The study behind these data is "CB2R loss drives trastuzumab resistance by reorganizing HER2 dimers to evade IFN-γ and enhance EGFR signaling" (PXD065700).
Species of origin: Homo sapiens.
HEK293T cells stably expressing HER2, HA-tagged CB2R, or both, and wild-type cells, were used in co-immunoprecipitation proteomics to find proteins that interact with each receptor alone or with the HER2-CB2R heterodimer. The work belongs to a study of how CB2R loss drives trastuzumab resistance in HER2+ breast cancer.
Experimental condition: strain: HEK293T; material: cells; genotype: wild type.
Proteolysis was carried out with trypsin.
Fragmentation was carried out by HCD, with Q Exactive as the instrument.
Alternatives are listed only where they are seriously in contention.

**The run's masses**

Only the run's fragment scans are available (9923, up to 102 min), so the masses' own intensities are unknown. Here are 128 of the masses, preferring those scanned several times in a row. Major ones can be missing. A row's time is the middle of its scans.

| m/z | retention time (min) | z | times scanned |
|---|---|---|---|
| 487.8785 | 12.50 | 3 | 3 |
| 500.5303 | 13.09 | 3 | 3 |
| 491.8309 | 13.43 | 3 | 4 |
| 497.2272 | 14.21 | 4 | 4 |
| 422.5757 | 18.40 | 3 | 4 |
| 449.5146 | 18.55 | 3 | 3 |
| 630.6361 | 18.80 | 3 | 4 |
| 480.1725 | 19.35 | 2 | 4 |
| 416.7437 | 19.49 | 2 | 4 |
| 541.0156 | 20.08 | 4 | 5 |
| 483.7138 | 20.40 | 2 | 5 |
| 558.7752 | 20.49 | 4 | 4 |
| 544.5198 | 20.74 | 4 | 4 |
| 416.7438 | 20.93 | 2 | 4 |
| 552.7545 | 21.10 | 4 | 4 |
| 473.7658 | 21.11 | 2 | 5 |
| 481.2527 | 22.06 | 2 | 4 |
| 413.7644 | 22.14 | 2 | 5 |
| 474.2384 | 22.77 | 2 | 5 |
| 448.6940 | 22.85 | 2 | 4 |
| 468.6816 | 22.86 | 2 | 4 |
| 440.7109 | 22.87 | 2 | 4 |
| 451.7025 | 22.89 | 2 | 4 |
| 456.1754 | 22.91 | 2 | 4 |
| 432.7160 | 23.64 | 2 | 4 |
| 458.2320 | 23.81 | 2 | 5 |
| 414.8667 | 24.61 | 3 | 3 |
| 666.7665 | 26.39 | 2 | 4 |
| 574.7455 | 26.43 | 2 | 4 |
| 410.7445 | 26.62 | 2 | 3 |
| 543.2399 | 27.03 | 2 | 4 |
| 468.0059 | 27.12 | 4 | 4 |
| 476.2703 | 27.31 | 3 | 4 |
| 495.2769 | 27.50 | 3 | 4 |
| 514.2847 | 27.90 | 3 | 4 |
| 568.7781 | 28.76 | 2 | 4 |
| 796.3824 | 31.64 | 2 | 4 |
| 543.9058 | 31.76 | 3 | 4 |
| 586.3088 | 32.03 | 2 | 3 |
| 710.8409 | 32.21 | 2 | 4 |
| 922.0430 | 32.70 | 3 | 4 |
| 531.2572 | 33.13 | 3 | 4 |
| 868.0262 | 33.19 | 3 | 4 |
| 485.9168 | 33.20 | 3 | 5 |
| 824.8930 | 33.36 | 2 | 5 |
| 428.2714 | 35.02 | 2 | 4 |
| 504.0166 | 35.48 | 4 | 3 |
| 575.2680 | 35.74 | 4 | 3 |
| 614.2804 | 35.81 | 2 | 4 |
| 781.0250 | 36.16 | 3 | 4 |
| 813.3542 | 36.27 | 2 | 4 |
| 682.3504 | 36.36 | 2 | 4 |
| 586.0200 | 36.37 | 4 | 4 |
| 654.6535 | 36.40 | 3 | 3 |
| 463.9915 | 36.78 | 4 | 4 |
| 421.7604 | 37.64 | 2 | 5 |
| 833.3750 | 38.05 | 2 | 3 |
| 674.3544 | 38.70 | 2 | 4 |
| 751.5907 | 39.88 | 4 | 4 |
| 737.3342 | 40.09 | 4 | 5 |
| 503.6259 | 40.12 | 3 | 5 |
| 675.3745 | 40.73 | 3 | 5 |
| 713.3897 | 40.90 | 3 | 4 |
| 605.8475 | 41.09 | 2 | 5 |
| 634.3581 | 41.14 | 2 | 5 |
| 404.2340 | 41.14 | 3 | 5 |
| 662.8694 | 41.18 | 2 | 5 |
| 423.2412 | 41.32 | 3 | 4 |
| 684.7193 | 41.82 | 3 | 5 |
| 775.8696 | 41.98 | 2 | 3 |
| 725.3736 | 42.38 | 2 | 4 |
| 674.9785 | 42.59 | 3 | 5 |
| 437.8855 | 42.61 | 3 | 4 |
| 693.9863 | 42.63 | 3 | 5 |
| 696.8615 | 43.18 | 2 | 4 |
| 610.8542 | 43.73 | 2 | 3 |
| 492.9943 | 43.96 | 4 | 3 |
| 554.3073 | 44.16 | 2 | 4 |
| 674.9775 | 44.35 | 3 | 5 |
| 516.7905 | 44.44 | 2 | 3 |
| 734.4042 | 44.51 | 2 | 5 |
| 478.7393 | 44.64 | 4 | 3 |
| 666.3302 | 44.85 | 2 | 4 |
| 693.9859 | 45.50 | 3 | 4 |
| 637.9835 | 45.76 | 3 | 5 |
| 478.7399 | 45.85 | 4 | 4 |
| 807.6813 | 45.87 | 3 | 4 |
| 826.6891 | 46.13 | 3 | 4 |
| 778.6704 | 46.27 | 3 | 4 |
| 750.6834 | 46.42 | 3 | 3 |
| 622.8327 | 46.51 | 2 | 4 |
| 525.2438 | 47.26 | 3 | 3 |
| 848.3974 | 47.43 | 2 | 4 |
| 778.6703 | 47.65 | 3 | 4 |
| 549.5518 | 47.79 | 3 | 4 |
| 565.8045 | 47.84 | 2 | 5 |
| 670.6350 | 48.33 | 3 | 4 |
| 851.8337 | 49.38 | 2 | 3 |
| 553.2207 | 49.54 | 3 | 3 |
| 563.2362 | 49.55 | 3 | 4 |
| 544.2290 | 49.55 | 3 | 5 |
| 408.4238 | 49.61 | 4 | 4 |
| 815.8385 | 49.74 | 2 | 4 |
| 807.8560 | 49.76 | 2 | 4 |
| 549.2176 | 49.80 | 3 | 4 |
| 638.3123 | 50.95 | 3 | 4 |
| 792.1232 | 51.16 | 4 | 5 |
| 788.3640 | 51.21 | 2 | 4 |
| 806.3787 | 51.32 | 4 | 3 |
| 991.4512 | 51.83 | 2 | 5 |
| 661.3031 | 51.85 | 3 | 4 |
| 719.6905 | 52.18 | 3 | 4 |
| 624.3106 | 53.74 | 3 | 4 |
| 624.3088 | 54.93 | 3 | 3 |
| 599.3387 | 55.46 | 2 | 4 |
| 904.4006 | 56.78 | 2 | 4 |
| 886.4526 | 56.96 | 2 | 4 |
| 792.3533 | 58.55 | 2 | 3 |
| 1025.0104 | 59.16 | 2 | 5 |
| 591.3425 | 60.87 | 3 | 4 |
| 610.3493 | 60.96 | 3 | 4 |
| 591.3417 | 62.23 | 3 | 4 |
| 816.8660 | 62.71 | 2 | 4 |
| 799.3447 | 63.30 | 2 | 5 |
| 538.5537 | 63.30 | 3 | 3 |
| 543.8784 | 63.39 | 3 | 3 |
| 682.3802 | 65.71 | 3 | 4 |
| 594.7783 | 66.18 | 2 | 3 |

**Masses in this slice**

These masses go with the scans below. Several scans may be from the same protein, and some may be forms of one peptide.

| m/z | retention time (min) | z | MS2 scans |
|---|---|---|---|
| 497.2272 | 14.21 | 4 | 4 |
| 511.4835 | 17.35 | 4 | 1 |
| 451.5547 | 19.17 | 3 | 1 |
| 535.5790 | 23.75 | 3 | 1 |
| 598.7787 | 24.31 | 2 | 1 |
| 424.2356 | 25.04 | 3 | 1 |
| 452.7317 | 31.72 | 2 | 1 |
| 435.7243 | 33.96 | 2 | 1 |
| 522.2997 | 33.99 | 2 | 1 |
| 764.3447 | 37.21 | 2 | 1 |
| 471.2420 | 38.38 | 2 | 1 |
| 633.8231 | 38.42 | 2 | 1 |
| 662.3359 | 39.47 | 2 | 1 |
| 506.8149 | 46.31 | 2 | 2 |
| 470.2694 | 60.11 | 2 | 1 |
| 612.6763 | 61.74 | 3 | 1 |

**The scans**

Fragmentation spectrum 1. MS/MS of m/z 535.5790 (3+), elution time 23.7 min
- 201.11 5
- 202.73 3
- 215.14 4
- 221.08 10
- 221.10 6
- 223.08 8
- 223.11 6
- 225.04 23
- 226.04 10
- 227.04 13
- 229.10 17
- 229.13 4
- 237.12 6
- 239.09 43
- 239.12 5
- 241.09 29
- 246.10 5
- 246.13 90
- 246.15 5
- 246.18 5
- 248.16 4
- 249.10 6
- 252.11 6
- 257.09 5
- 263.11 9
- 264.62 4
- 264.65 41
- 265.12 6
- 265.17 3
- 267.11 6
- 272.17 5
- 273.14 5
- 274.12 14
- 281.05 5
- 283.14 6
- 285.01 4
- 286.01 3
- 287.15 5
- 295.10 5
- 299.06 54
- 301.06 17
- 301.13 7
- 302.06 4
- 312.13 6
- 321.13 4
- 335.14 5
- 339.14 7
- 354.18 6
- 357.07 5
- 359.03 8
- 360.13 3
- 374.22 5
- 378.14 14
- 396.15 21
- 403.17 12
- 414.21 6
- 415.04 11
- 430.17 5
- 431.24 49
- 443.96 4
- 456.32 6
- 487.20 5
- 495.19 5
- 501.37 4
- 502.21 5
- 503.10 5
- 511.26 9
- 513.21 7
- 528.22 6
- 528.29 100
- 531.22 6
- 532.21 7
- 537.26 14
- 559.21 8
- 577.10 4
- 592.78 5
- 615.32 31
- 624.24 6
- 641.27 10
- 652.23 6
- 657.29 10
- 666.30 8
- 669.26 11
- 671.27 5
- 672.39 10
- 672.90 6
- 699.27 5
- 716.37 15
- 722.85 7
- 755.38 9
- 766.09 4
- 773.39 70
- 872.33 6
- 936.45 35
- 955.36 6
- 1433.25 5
Assignments:
| m/z | ion |
|---|---|
| 246.15 | y2 |
| 374.22 | y3 |
| 431.24 | y4 |
| 528.29 | y5 |
| 264.65 | y5++ |
| 615.32 | y6 |
| 716.37 | y7 |
| 773.39 | y8 |
| 936.45 | y9 |
| 537.26 | y10++ |
| 666.30 | y12++ |
| 722.85 | y13++ |
| 274.12 | b2 |
| 403.17 | b3 |
| 532.21 | b4 |
| 669.26 | b5 |
| 335.14 | b5++ |
| 229.13 | y2-NH3 |
| 414.21 | y4-NH3 |
| 511.26 | y5-NH3 |
| 755.38 | y8-H2O |
| 592.78 | y11-H2O++ |
| 657.29 | y12-H2O++ |
| 671.27 | b12-H2O++ |
| 246.13 | a2 |
| 641.27 | a5 |
| 239.12 | int EH-CO |
| 249.10 | int EH-H2O |
| 267.11 | int EH |
| 273.14 | int HY-CO |
| 283.14 | int PGQ |
| 301.13 | int HY |
| 354.18 | int PGQA |
| 378.14 | int EEH-H2O |
| 396.15 | int EEH |
| 430.17 | int EHY |
| 559.21 | int EEHY |
Putative peptide: C(cam)LEEHYGTSPGQAR
Confidence: 99%
Protein: Breast cancer anti-estrogen resistance protein 3 (BCAR3, O75815)

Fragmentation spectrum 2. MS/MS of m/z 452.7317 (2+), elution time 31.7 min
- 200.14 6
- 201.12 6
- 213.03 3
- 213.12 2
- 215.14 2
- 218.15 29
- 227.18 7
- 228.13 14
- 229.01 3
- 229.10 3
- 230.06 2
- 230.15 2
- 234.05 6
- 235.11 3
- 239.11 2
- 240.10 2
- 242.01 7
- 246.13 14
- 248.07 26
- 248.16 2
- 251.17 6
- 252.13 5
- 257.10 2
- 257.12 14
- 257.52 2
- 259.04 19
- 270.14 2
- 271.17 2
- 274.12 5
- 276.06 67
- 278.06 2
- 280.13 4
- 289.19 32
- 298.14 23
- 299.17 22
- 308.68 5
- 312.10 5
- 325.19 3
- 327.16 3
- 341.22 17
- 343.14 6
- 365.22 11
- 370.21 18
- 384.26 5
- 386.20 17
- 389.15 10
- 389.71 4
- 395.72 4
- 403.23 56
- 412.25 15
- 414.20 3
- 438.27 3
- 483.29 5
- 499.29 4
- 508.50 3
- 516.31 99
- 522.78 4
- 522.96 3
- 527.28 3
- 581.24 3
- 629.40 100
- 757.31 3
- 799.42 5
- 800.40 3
Assignments:
| m/z | ion |
|---|---|
| 218.15 | y2 |
| 289.19 | y3 |
| 403.23 | y4 |
| 516.31 | y5 |
| 629.40 | y6 |
| 276.06 | b2 |
| 389.15 | b3 |
| 200.14 | y2-H2O |
| 201.12 | y2-NH3 |
| 271.17 | y3-H2O |
| 386.20 | y4-NH3 |
| 499.29 | y5-NH3 |
| 248.07 | a2 |
| 227.18 | int LI |
| 228.13 | int IN |
| 246.13 | int C(cam)L-CO |
| 257.12 | int NAA |
| 274.12 | int C(cam)L |
| 299.17 | int INA |
| 341.22 | int LIN |
| 370.21 | int INAA |
| 412.25 | int LINA |
Putative peptide: DC(cam)LINAAK
Confidence: 99%
Protein: T-complex protein 1 subunit alpha (TCP1, P17987)

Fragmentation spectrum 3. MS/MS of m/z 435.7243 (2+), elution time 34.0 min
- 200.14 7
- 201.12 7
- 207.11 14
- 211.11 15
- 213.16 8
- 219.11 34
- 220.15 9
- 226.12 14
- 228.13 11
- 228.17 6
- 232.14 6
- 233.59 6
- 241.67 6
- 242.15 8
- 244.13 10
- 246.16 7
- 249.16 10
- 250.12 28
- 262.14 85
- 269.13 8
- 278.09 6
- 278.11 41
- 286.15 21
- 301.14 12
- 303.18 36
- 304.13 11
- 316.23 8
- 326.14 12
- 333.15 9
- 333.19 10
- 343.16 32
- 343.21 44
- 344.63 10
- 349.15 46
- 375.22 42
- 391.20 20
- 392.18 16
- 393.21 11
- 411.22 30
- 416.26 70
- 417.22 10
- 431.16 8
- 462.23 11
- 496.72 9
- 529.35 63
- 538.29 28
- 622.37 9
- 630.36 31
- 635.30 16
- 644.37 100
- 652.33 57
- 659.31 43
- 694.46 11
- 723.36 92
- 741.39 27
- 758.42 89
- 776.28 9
Assignments:
| m/z | ion |
|---|---|
| 262.14 | y2 |
| 375.22 | y3 |
| 538.29 | y4 |
| 652.33 | y5 |
| 723.36 | y6 |
| 219.11 | b2 |
| 333.15 | b3 |
| 244.13 | y2-H2O |
| 635.30 | y5-NH3 |
| 349.15 | int ANY |
| 391.20 | int NYI |
| 392.18 | int YID |
| 462.23 | int ANYI |
Putative peptide: FANYIDK
Confidence: 99%
Protein: Vimentin (VIM, P08670)

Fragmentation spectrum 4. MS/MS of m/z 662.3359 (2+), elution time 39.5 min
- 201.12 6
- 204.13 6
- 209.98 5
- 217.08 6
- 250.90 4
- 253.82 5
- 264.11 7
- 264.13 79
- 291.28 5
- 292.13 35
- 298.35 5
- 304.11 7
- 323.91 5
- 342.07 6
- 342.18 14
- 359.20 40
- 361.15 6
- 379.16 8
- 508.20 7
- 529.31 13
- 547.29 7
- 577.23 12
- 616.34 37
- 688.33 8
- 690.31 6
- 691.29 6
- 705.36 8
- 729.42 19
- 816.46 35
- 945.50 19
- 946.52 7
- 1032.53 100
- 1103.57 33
Assignments:
| m/z | ion |
|---|---|
| 359.20 | y3 |
| 529.31 | y5 |
| 616.34 | y6 |
| 729.42 | y7 |
| 816.46 | y8 |
| 945.50 | y9 |
| 1032.53 | y10 |
| 1103.57 | y11 |
| 292.13 | b2 |
| 379.16 | b3 |
| 508.20 | b4 |
| 342.18 | y3-NH3 |
| 361.15 | b3-H2O |
| 577.23 | b5-H2O |
| 690.31 | b6-H2O |
| 264.13 | a2 |
| 201.12 | int SI |
| 217.08 | int SE |
| 304.11 | int SES |
Putative peptide: (cam)-YASESISGIPSR
Confidence: 80%

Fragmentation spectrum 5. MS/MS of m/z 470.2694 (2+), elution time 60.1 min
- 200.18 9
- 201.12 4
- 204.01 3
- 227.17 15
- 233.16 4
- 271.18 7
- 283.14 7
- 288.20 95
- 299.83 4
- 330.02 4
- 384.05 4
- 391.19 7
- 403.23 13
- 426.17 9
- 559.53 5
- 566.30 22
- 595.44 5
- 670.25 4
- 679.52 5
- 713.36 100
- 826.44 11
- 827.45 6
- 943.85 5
Assignments:
| m/z | ion |
|---|---|
| 288.20 | y2 |
| 403.23 | y3 |
| 566.30 | y4 |
| 713.36 | y5 |
| 826.44 | y6 |
| 227.17 | b2 |
| 271.18 | y2-NH3 |
| 426.17 | int FYD |
Putative peptide: LIFYDLR
Confidence: 98%
Protein: Lysine--tRNA ligase (KARS1, Q15046) (or a close relative)

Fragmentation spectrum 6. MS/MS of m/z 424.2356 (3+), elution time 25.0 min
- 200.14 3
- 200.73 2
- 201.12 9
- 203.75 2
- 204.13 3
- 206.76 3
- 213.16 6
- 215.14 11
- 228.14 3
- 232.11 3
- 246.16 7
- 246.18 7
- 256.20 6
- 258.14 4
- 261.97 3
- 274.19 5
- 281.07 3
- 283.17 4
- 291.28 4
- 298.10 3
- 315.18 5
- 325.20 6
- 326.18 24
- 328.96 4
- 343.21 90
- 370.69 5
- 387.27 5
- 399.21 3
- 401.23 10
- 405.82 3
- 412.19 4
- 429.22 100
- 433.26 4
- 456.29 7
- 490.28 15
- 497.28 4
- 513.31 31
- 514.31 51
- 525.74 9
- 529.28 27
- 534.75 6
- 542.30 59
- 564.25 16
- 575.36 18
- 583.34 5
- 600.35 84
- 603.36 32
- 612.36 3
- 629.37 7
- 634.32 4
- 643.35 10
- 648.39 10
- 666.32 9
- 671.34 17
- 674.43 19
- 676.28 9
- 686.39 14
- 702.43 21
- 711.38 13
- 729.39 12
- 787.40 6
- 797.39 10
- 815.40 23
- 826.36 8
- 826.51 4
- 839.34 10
Assignments:
| m/z | ion |
|---|---|
| 246.16 | y2 |
| 343.21 | y3 |
| 456.29 | y4 |
| 513.31 | y5 |
| 600.35 | y6 |
| 729.39 | y7 |
| 228.14 | b2 |
| 315.18 | b3 |
| 429.22 | b4 |
| 542.30 | b5 |
| 671.34 | b6 |
| 815.40 | b8 |
| 325.20 | y3-H2O |
| 326.18 | y3-NH3 |
| 711.38 | y7-H2O |
| 412.19 | b4-NH3 |
| 370.69 | b7-H2O++ |
| 797.39 | b8-H2O |
| 401.23 | a4 |
| 514.31 | a5 |
| 643.35 | a6 |
| 787.40 | a8 |
| 258.14 | int SGI |
Putative peptide: RASNLESGIPAR
Confidence: 99%

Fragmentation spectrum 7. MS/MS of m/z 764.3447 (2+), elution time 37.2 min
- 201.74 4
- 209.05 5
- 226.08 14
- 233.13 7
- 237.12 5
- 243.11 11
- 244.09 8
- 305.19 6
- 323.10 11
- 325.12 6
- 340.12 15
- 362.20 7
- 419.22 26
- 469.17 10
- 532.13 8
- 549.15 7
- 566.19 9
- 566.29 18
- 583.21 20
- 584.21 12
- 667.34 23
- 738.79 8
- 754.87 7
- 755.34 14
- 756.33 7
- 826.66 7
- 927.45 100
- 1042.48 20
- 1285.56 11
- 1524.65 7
Assignments:
| m/z | ion |
|---|---|
| 305.19 | y3 |
| 362.20 | y4 |
| 419.22 | y5 |
| 566.29 | y6 |
| 667.34 | y7 |
| 927.45 | y9 |
| 1042.48 | y10 |
| 1285.56 | y12 |
| 243.11 | b2 |
| 226.08 | b2-NH3 |
| 340.12 | b3-NH3 |
| 469.17 | b4-NH3 |
| 583.21 | b5-H2O |
| 755.34 | precursor-H2O++ |
| 244.09 | int NE |
Putative peptide: QNNEDPYTFGGGTK
Confidence: 99%

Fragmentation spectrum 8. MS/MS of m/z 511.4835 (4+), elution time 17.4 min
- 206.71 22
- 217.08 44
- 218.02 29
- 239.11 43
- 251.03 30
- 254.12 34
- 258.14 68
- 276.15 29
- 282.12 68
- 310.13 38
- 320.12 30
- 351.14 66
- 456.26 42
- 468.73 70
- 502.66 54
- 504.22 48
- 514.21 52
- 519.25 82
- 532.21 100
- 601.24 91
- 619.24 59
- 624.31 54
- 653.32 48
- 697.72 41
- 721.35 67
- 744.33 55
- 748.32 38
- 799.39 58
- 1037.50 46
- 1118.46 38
Assignments:
| m/z | ion |
|---|---|
| 276.15 | y2 |
| 799.39 | y7 |
| 468.73 | y8++ |
| 1037.50 | y9 |
| 519.25 | y9++ |
| 282.12 | b2 |
| 532.21 | b4 |
| 619.24 | b5 |
| 310.13 | b5++ |
| 258.14 | y2-H2O |
| 653.32 | y6-NH3 |
| 624.31 | y11-NH3++ |
| 351.14 | b3-H2O |
| 514.21 | b4-H2O |
| 601.24 | b5-H2O |
| 254.12 | a2 |
| 504.22 | a4 |
| 239.11 | int TH |
Putative peptide: (cam)-HSSYSC(cam)QVTHEGHTVEK
Confidence: 30%
Runners-up: H(cam)SSYSC(cam)QVTHEGHTVEK (confidence 10%)
The peaks do not settle the modification site.

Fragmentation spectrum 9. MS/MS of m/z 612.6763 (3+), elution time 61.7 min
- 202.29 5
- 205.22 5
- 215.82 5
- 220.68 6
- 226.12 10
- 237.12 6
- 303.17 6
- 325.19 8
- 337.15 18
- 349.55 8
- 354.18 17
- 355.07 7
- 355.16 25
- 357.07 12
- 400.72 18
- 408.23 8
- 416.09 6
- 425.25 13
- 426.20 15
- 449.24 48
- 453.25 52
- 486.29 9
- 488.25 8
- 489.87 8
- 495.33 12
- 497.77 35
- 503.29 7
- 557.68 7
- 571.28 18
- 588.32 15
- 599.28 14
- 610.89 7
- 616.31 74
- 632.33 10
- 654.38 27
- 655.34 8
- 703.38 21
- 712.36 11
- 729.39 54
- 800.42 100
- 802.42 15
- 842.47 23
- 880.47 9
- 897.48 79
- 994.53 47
Assignments:
| m/z | ion |
|---|---|
| 503.29 | y4 |
| 632.33 | y5 |
| 703.38 | y6 |
| 800.42 | y7 |
| 400.72 | y7++ |
| 897.48 | y8 |
| 449.24 | y8++ |
| 994.53 | y9 |
| 497.77 | y9++ |
| 226.12 | b2 |
| 354.18 | b3 |
| 453.25 | b4 |
| 616.31 | b5 |
| 729.39 | b6 |
| 842.47 | b7 |
| 337.15 | b3-NH3 |
| 599.28 | b5-NH3 |
| 712.36 | b6-NH3 |
| 425.25 | a4 |
| 588.32 | a5 |
| 325.19 | int PQV |
| 426.20 | int PAEQ |
| 488.25 | int PQVY |
Putative peptide: (cam)-APQVYILPPPAEQLSR
Confidence: 70%

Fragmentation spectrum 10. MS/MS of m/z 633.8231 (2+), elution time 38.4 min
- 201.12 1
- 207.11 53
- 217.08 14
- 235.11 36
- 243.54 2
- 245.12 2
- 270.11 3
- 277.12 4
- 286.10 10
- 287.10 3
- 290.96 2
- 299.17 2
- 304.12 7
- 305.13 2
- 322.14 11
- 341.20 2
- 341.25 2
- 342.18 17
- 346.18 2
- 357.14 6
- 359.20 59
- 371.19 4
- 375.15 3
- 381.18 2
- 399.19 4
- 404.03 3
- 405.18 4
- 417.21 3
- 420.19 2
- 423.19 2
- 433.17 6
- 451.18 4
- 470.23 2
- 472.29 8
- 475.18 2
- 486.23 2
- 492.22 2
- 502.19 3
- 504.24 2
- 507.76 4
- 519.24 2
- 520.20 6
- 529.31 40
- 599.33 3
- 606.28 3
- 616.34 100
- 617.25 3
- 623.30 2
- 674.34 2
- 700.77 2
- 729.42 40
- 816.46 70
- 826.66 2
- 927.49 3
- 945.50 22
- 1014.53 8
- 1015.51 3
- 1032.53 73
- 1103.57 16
Assignments:
| m/z | ion |
|---|---|
| 359.20 | y3 |
| 472.29 | y4 |
| 529.31 | y5 |
| 616.34 | y6 |
| 729.42 | y7 |
| 816.46 | y8 |
| 945.50 | y9 |
| 1032.53 | y10 |
| 1103.57 | y11 |
| 235.11 | b2 |
| 322.14 | b3 |
| 451.18 | b4 |
| 245.12 | y2-NH3 |
| 341.20 | y3-H2O |
| 342.18 | y3-NH3 |
| 927.49 | y9-H2O |
| 1015.51 | y10-NH3 |
| 507.76 | y10-H2O++ |
| 433.17 | b4-H2O |
| 520.20 | b5-H2O |
| 207.11 | a2 |
| 423.19 | a4 |
| 201.12 | int SI |
| 217.08 | int SE |
| 375.15 | int ASES |
Putative peptide: YASESISGIPSR
Confidence: 99%

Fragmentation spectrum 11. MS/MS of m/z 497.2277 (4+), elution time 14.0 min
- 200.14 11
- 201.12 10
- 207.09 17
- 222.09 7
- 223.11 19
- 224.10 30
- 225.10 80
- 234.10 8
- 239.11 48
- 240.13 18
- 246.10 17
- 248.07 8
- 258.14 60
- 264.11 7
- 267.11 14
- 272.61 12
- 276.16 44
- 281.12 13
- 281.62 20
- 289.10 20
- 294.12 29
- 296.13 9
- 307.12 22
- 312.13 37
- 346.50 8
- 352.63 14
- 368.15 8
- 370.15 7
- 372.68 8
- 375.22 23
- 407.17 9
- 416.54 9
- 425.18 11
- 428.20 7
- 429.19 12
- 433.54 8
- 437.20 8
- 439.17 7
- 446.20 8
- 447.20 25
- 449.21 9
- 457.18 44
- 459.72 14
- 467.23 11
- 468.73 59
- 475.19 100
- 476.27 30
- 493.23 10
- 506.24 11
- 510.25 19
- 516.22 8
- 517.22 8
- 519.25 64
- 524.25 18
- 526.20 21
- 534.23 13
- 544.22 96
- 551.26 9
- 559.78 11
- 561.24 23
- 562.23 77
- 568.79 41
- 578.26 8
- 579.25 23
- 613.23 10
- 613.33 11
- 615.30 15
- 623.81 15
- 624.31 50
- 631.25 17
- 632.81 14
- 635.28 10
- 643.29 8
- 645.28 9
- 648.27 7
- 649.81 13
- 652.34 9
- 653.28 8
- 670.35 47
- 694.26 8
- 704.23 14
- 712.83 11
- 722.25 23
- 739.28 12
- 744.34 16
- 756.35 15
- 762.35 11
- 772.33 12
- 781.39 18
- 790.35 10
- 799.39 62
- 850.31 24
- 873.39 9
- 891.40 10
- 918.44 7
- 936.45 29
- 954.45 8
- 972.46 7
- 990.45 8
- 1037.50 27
Assignments:
| m/z | ion |
|---|---|
| 276.16 | y2 |
| 375.22 | y3 |
| 476.27 | y4 |
| 613.33 | y5 |
| 670.35 | y6 |
| 799.39 | y7 |
| 936.45 | y8 |
| 468.73 | y8++ |
| 1037.50 | y9 |
| 519.25 | y9++ |
| 346.50 | y9+++ |
| 568.79 | y10++ |
| 632.81 | y11++ |
| 712.83 | y12++ |
| 756.35 | y13++ |
| 225.10 | b2 |
| 312.13 | b3 |
| 475.19 | b4 |
| 562.23 | b5 |
| 281.62 | b5++ |
| 722.25 | b6 |
| 850.31 | b7 |
| 258.14 | y2-H2O |
| 652.34 | y6-H2O |
| 781.39 | y7-H2O |
| 918.44 | y8-H2O |
| 459.72 | y8-H2O++ |
| 510.25 | y9-H2O++ |
| 559.78 | y10-H2O++ |
| 623.81 | y11-H2O++ |
| 624.31 | y11-NH3++ |
| 207.09 | b2-H2O |
| 294.12 | b3-H2O |
| 457.18 | b4-H2O |
| 544.22 | b5-H2O |
| 272.61 | b5-H2O++ |
| 352.63 | b6-H2O++ |
| 447.20 | a4 |
| 534.23 | a5 |
| 694.26 | a6 |
| 201.12 | int VT |
| 239.11 | int TH |
| 248.07 | int SC(cam) |
| 267.11 | int HE |
| 289.10 | int C(cam)Q |
| 296.13 | int GHT |
| 425.18 | int THEG |
| 467.23 | int VTHE |
Putative peptide: HSSYSC(cam)QVTHEGHTVEK
Confidence: 99%

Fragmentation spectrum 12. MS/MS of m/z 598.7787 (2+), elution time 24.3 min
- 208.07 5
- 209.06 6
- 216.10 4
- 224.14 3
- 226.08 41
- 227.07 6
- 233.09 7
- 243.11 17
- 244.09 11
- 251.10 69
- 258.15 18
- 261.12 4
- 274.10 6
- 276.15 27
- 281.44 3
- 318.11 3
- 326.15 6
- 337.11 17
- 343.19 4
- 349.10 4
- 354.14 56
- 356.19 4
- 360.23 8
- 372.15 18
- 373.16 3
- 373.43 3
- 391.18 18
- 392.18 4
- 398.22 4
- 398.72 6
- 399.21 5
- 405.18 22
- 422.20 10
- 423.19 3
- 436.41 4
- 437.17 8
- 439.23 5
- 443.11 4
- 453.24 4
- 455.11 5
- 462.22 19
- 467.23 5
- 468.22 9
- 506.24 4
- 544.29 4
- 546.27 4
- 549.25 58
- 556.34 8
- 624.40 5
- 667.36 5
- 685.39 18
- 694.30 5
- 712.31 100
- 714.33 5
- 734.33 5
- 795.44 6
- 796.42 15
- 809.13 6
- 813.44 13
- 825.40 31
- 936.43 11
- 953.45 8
Assignments:
| m/z | ion |
|---|---|
| 276.15 | y2 |
| 391.18 | y3 |
| 462.22 | y4 |
| 549.25 | y5 |
| 712.31 | y6 |
| 825.40 | y7 |
| 953.45 | y8 |
| 244.09 | b2 |
| 372.15 | b3 |
| 258.15 | y2-H2O |
| 694.30 | y6-H2O |
| 936.43 | y8-NH3 |
| 226.08 | b2-H2O |
| 227.07 | b2-NH3 |
| 354.14 | b3-H2O |
| 467.23 | b4-H2O |
| 216.10 | a2 |
| 233.09 | int YS-H2O |
| 243.11 | int NQ |
| 251.10 | int YS |
| 274.10 | int SAD |
| 356.19 | int NQI |
| 437.17 | int YSAD |
Putative peptide: ENQIYSADEK
Confidence: 99%
Protein: NF-kappa-B-activating protein (NKAP, Q8N5F7) (or a close relative)

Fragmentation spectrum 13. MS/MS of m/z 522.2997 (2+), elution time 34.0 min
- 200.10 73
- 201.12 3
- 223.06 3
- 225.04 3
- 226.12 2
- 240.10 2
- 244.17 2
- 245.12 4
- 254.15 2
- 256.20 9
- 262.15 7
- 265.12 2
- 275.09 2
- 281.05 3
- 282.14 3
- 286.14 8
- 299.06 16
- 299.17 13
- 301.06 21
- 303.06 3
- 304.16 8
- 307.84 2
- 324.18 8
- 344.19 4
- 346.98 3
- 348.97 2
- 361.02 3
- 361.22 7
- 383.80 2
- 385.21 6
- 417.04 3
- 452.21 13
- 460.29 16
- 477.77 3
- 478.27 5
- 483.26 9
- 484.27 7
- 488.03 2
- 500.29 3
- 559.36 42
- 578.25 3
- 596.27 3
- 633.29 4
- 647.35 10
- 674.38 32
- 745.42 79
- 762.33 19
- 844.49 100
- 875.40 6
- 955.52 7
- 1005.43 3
Assignments:
| m/z | ion |
|---|---|
| 262.15 | y2 |
| 361.22 | y3 |
| 460.29 | y4 |
| 559.36 | y5 |
| 674.38 | y6 |
| 745.42 | y7 |
| 844.49 | y8 |
| 200.10 | b2 |
| 299.17 | b3 |
| 245.12 | y2-NH3 |
| 344.19 | y3-NH3 |
| 955.52 | y9-NH3 |
| 477.77 | y9-H2O++ |
| 282.14 | b3-NH3 |
| 286.14 | int VAD |
| 385.21 | int VADV |
Putative peptide: AQVADVVVSR
Confidence: 99%
Protein: Fatty acid synthase (FASN, P49327)

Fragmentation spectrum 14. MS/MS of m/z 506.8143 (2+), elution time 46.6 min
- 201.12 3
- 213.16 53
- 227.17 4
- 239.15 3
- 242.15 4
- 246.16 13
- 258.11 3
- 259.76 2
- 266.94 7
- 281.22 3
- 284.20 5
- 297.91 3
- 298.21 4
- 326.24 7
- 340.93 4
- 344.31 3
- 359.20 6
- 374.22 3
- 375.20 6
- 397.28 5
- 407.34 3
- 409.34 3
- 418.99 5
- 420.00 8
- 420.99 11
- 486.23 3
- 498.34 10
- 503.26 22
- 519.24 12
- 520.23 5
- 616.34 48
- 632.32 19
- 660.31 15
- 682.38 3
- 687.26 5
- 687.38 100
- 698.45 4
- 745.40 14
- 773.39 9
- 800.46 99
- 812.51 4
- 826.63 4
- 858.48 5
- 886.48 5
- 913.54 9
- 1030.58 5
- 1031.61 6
Assignments:
| m/z | ion |
|---|---|
| 503.26 | y4 |
| 616.34 | y5 |
| 687.38 | y6 |
| 800.46 | y7 |
| 213.16 | b2 |
| 326.24 | b3 |
| 397.28 | b4 |
| 201.12 | int IS |
| 284.20 | int VLA |
| 298.21 | int LAI |
Putative peptide: LVLAISFHL
Confidence: 98%
Protein: Transmembrane emp24 domain-containing protein 10 (TMED10, P49755)

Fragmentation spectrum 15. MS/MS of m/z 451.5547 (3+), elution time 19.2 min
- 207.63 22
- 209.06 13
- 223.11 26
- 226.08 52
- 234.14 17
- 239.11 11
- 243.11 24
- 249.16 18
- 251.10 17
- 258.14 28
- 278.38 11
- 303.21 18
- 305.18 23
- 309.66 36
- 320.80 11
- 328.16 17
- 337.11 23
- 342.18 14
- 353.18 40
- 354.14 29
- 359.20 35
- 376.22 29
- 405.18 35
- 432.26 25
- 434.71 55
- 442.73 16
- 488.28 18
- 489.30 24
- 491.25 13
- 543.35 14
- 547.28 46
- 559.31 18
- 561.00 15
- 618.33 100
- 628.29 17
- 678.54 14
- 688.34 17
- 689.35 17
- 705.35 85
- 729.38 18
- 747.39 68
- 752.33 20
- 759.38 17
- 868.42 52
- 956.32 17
Against scan 12, the neutral mass is about 156.10 Da heavier. Moved by the same mass: scan 12's y2 to 432.26 (y3 here), y3 to 547.28 (y4 here), y5 to 705.35 (y6 here), y6 to 868.42 (y7 here).
Assignments:
| m/z | ion |
|---|---|
| 303.21 | y2 |
| 432.26 | y3 |
| 547.28 | y4 |
| 309.66 | y5++ |
| 705.35 | y6 |
| 353.18 | y6++ |
| 868.42 | y7 |
| 434.71 | y7++ |
| 491.25 | y8++ |
| 207.63 | y3-H2O++ |
| 226.08 | b2-H2O |
| 354.14 | b3-H2O |
Putative peptide: ENQIYSADEKR
Confidence: 99%
Protein: NF-kappa-B-activating protein (NKAP, Q8N5F7) (or a close relative)

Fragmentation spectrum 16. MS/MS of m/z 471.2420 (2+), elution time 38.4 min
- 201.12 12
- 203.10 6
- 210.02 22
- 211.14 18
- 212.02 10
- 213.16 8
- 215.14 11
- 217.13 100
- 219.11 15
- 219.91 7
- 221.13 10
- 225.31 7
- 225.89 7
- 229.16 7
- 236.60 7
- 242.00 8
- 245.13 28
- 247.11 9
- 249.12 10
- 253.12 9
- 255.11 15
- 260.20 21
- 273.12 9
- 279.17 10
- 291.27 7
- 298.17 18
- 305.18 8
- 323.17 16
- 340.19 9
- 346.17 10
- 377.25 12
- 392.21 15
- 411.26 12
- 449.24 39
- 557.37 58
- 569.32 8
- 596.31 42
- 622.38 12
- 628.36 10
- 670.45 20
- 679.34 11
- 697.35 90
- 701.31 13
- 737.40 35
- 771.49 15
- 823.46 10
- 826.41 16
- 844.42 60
Assignments:
| m/z | ion |
|---|---|
| 305.18 | y3 |
| 392.21 | y4 |
| 449.24 | y5 |
| 596.31 | y6 |
| 697.35 | y7 |
| 844.42 | y8 |
| 245.13 | b2 |
| 346.17 | b3 |
| 679.34 | y7-H2O |
| 826.41 | y8-H2O |
| 217.13 | a2 |
| 221.13 | int FT-CO |
| 249.12 | int FT |
Putative peptide: PFTFGSGTK
Confidence: 99%

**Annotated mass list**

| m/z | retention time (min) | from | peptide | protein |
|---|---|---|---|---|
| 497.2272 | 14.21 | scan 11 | HSSYSC(cam)QVTHEGHTVEK | - |
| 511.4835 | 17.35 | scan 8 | (cam)-HSSYSC(cam)QVTHEGHTVEK (only a guess) | - |
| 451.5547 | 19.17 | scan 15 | ENQIYSADEKR | NKAP (or a close relative) |
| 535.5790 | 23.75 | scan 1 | C(cam)LEEHYGTSPGQAR | BCAR3 |
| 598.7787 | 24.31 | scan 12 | ENQIYSADEK | NKAP (or a close relative) |
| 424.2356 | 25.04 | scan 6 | RASNLESGIPAR | - |
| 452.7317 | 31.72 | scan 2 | DC(cam)LINAAK | TCP1 |
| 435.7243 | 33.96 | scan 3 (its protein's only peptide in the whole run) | FANYIDK | VIM (rests on one peptide) |
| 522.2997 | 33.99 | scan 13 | AQVADVVVSR | FASN |
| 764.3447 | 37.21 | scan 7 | QNNEDPYTFGGGTK | - |
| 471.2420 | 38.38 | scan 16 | PFTFGSGTK | - |
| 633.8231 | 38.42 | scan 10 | YASESISGIPSR | - |
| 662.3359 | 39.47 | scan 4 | (cam)-YASESISGIPSR (uncertain) | - |
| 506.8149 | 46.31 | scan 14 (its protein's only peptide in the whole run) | LVLAISFHL | TMED10 (rests on one peptide) |
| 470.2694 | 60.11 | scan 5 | LIFYDLR | KARS1 (or a close relative) |
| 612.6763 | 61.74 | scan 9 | (cam)-APQVYILPPPAEQLSR (uncertain) | - |

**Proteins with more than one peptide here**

- Scans 12 and 15: 2 peptides of NF-kappa-B-activating protein (NKAP, Q8N5F7). These scans cover residues 370-380 of its 415 residues. Each could also come from a close relative.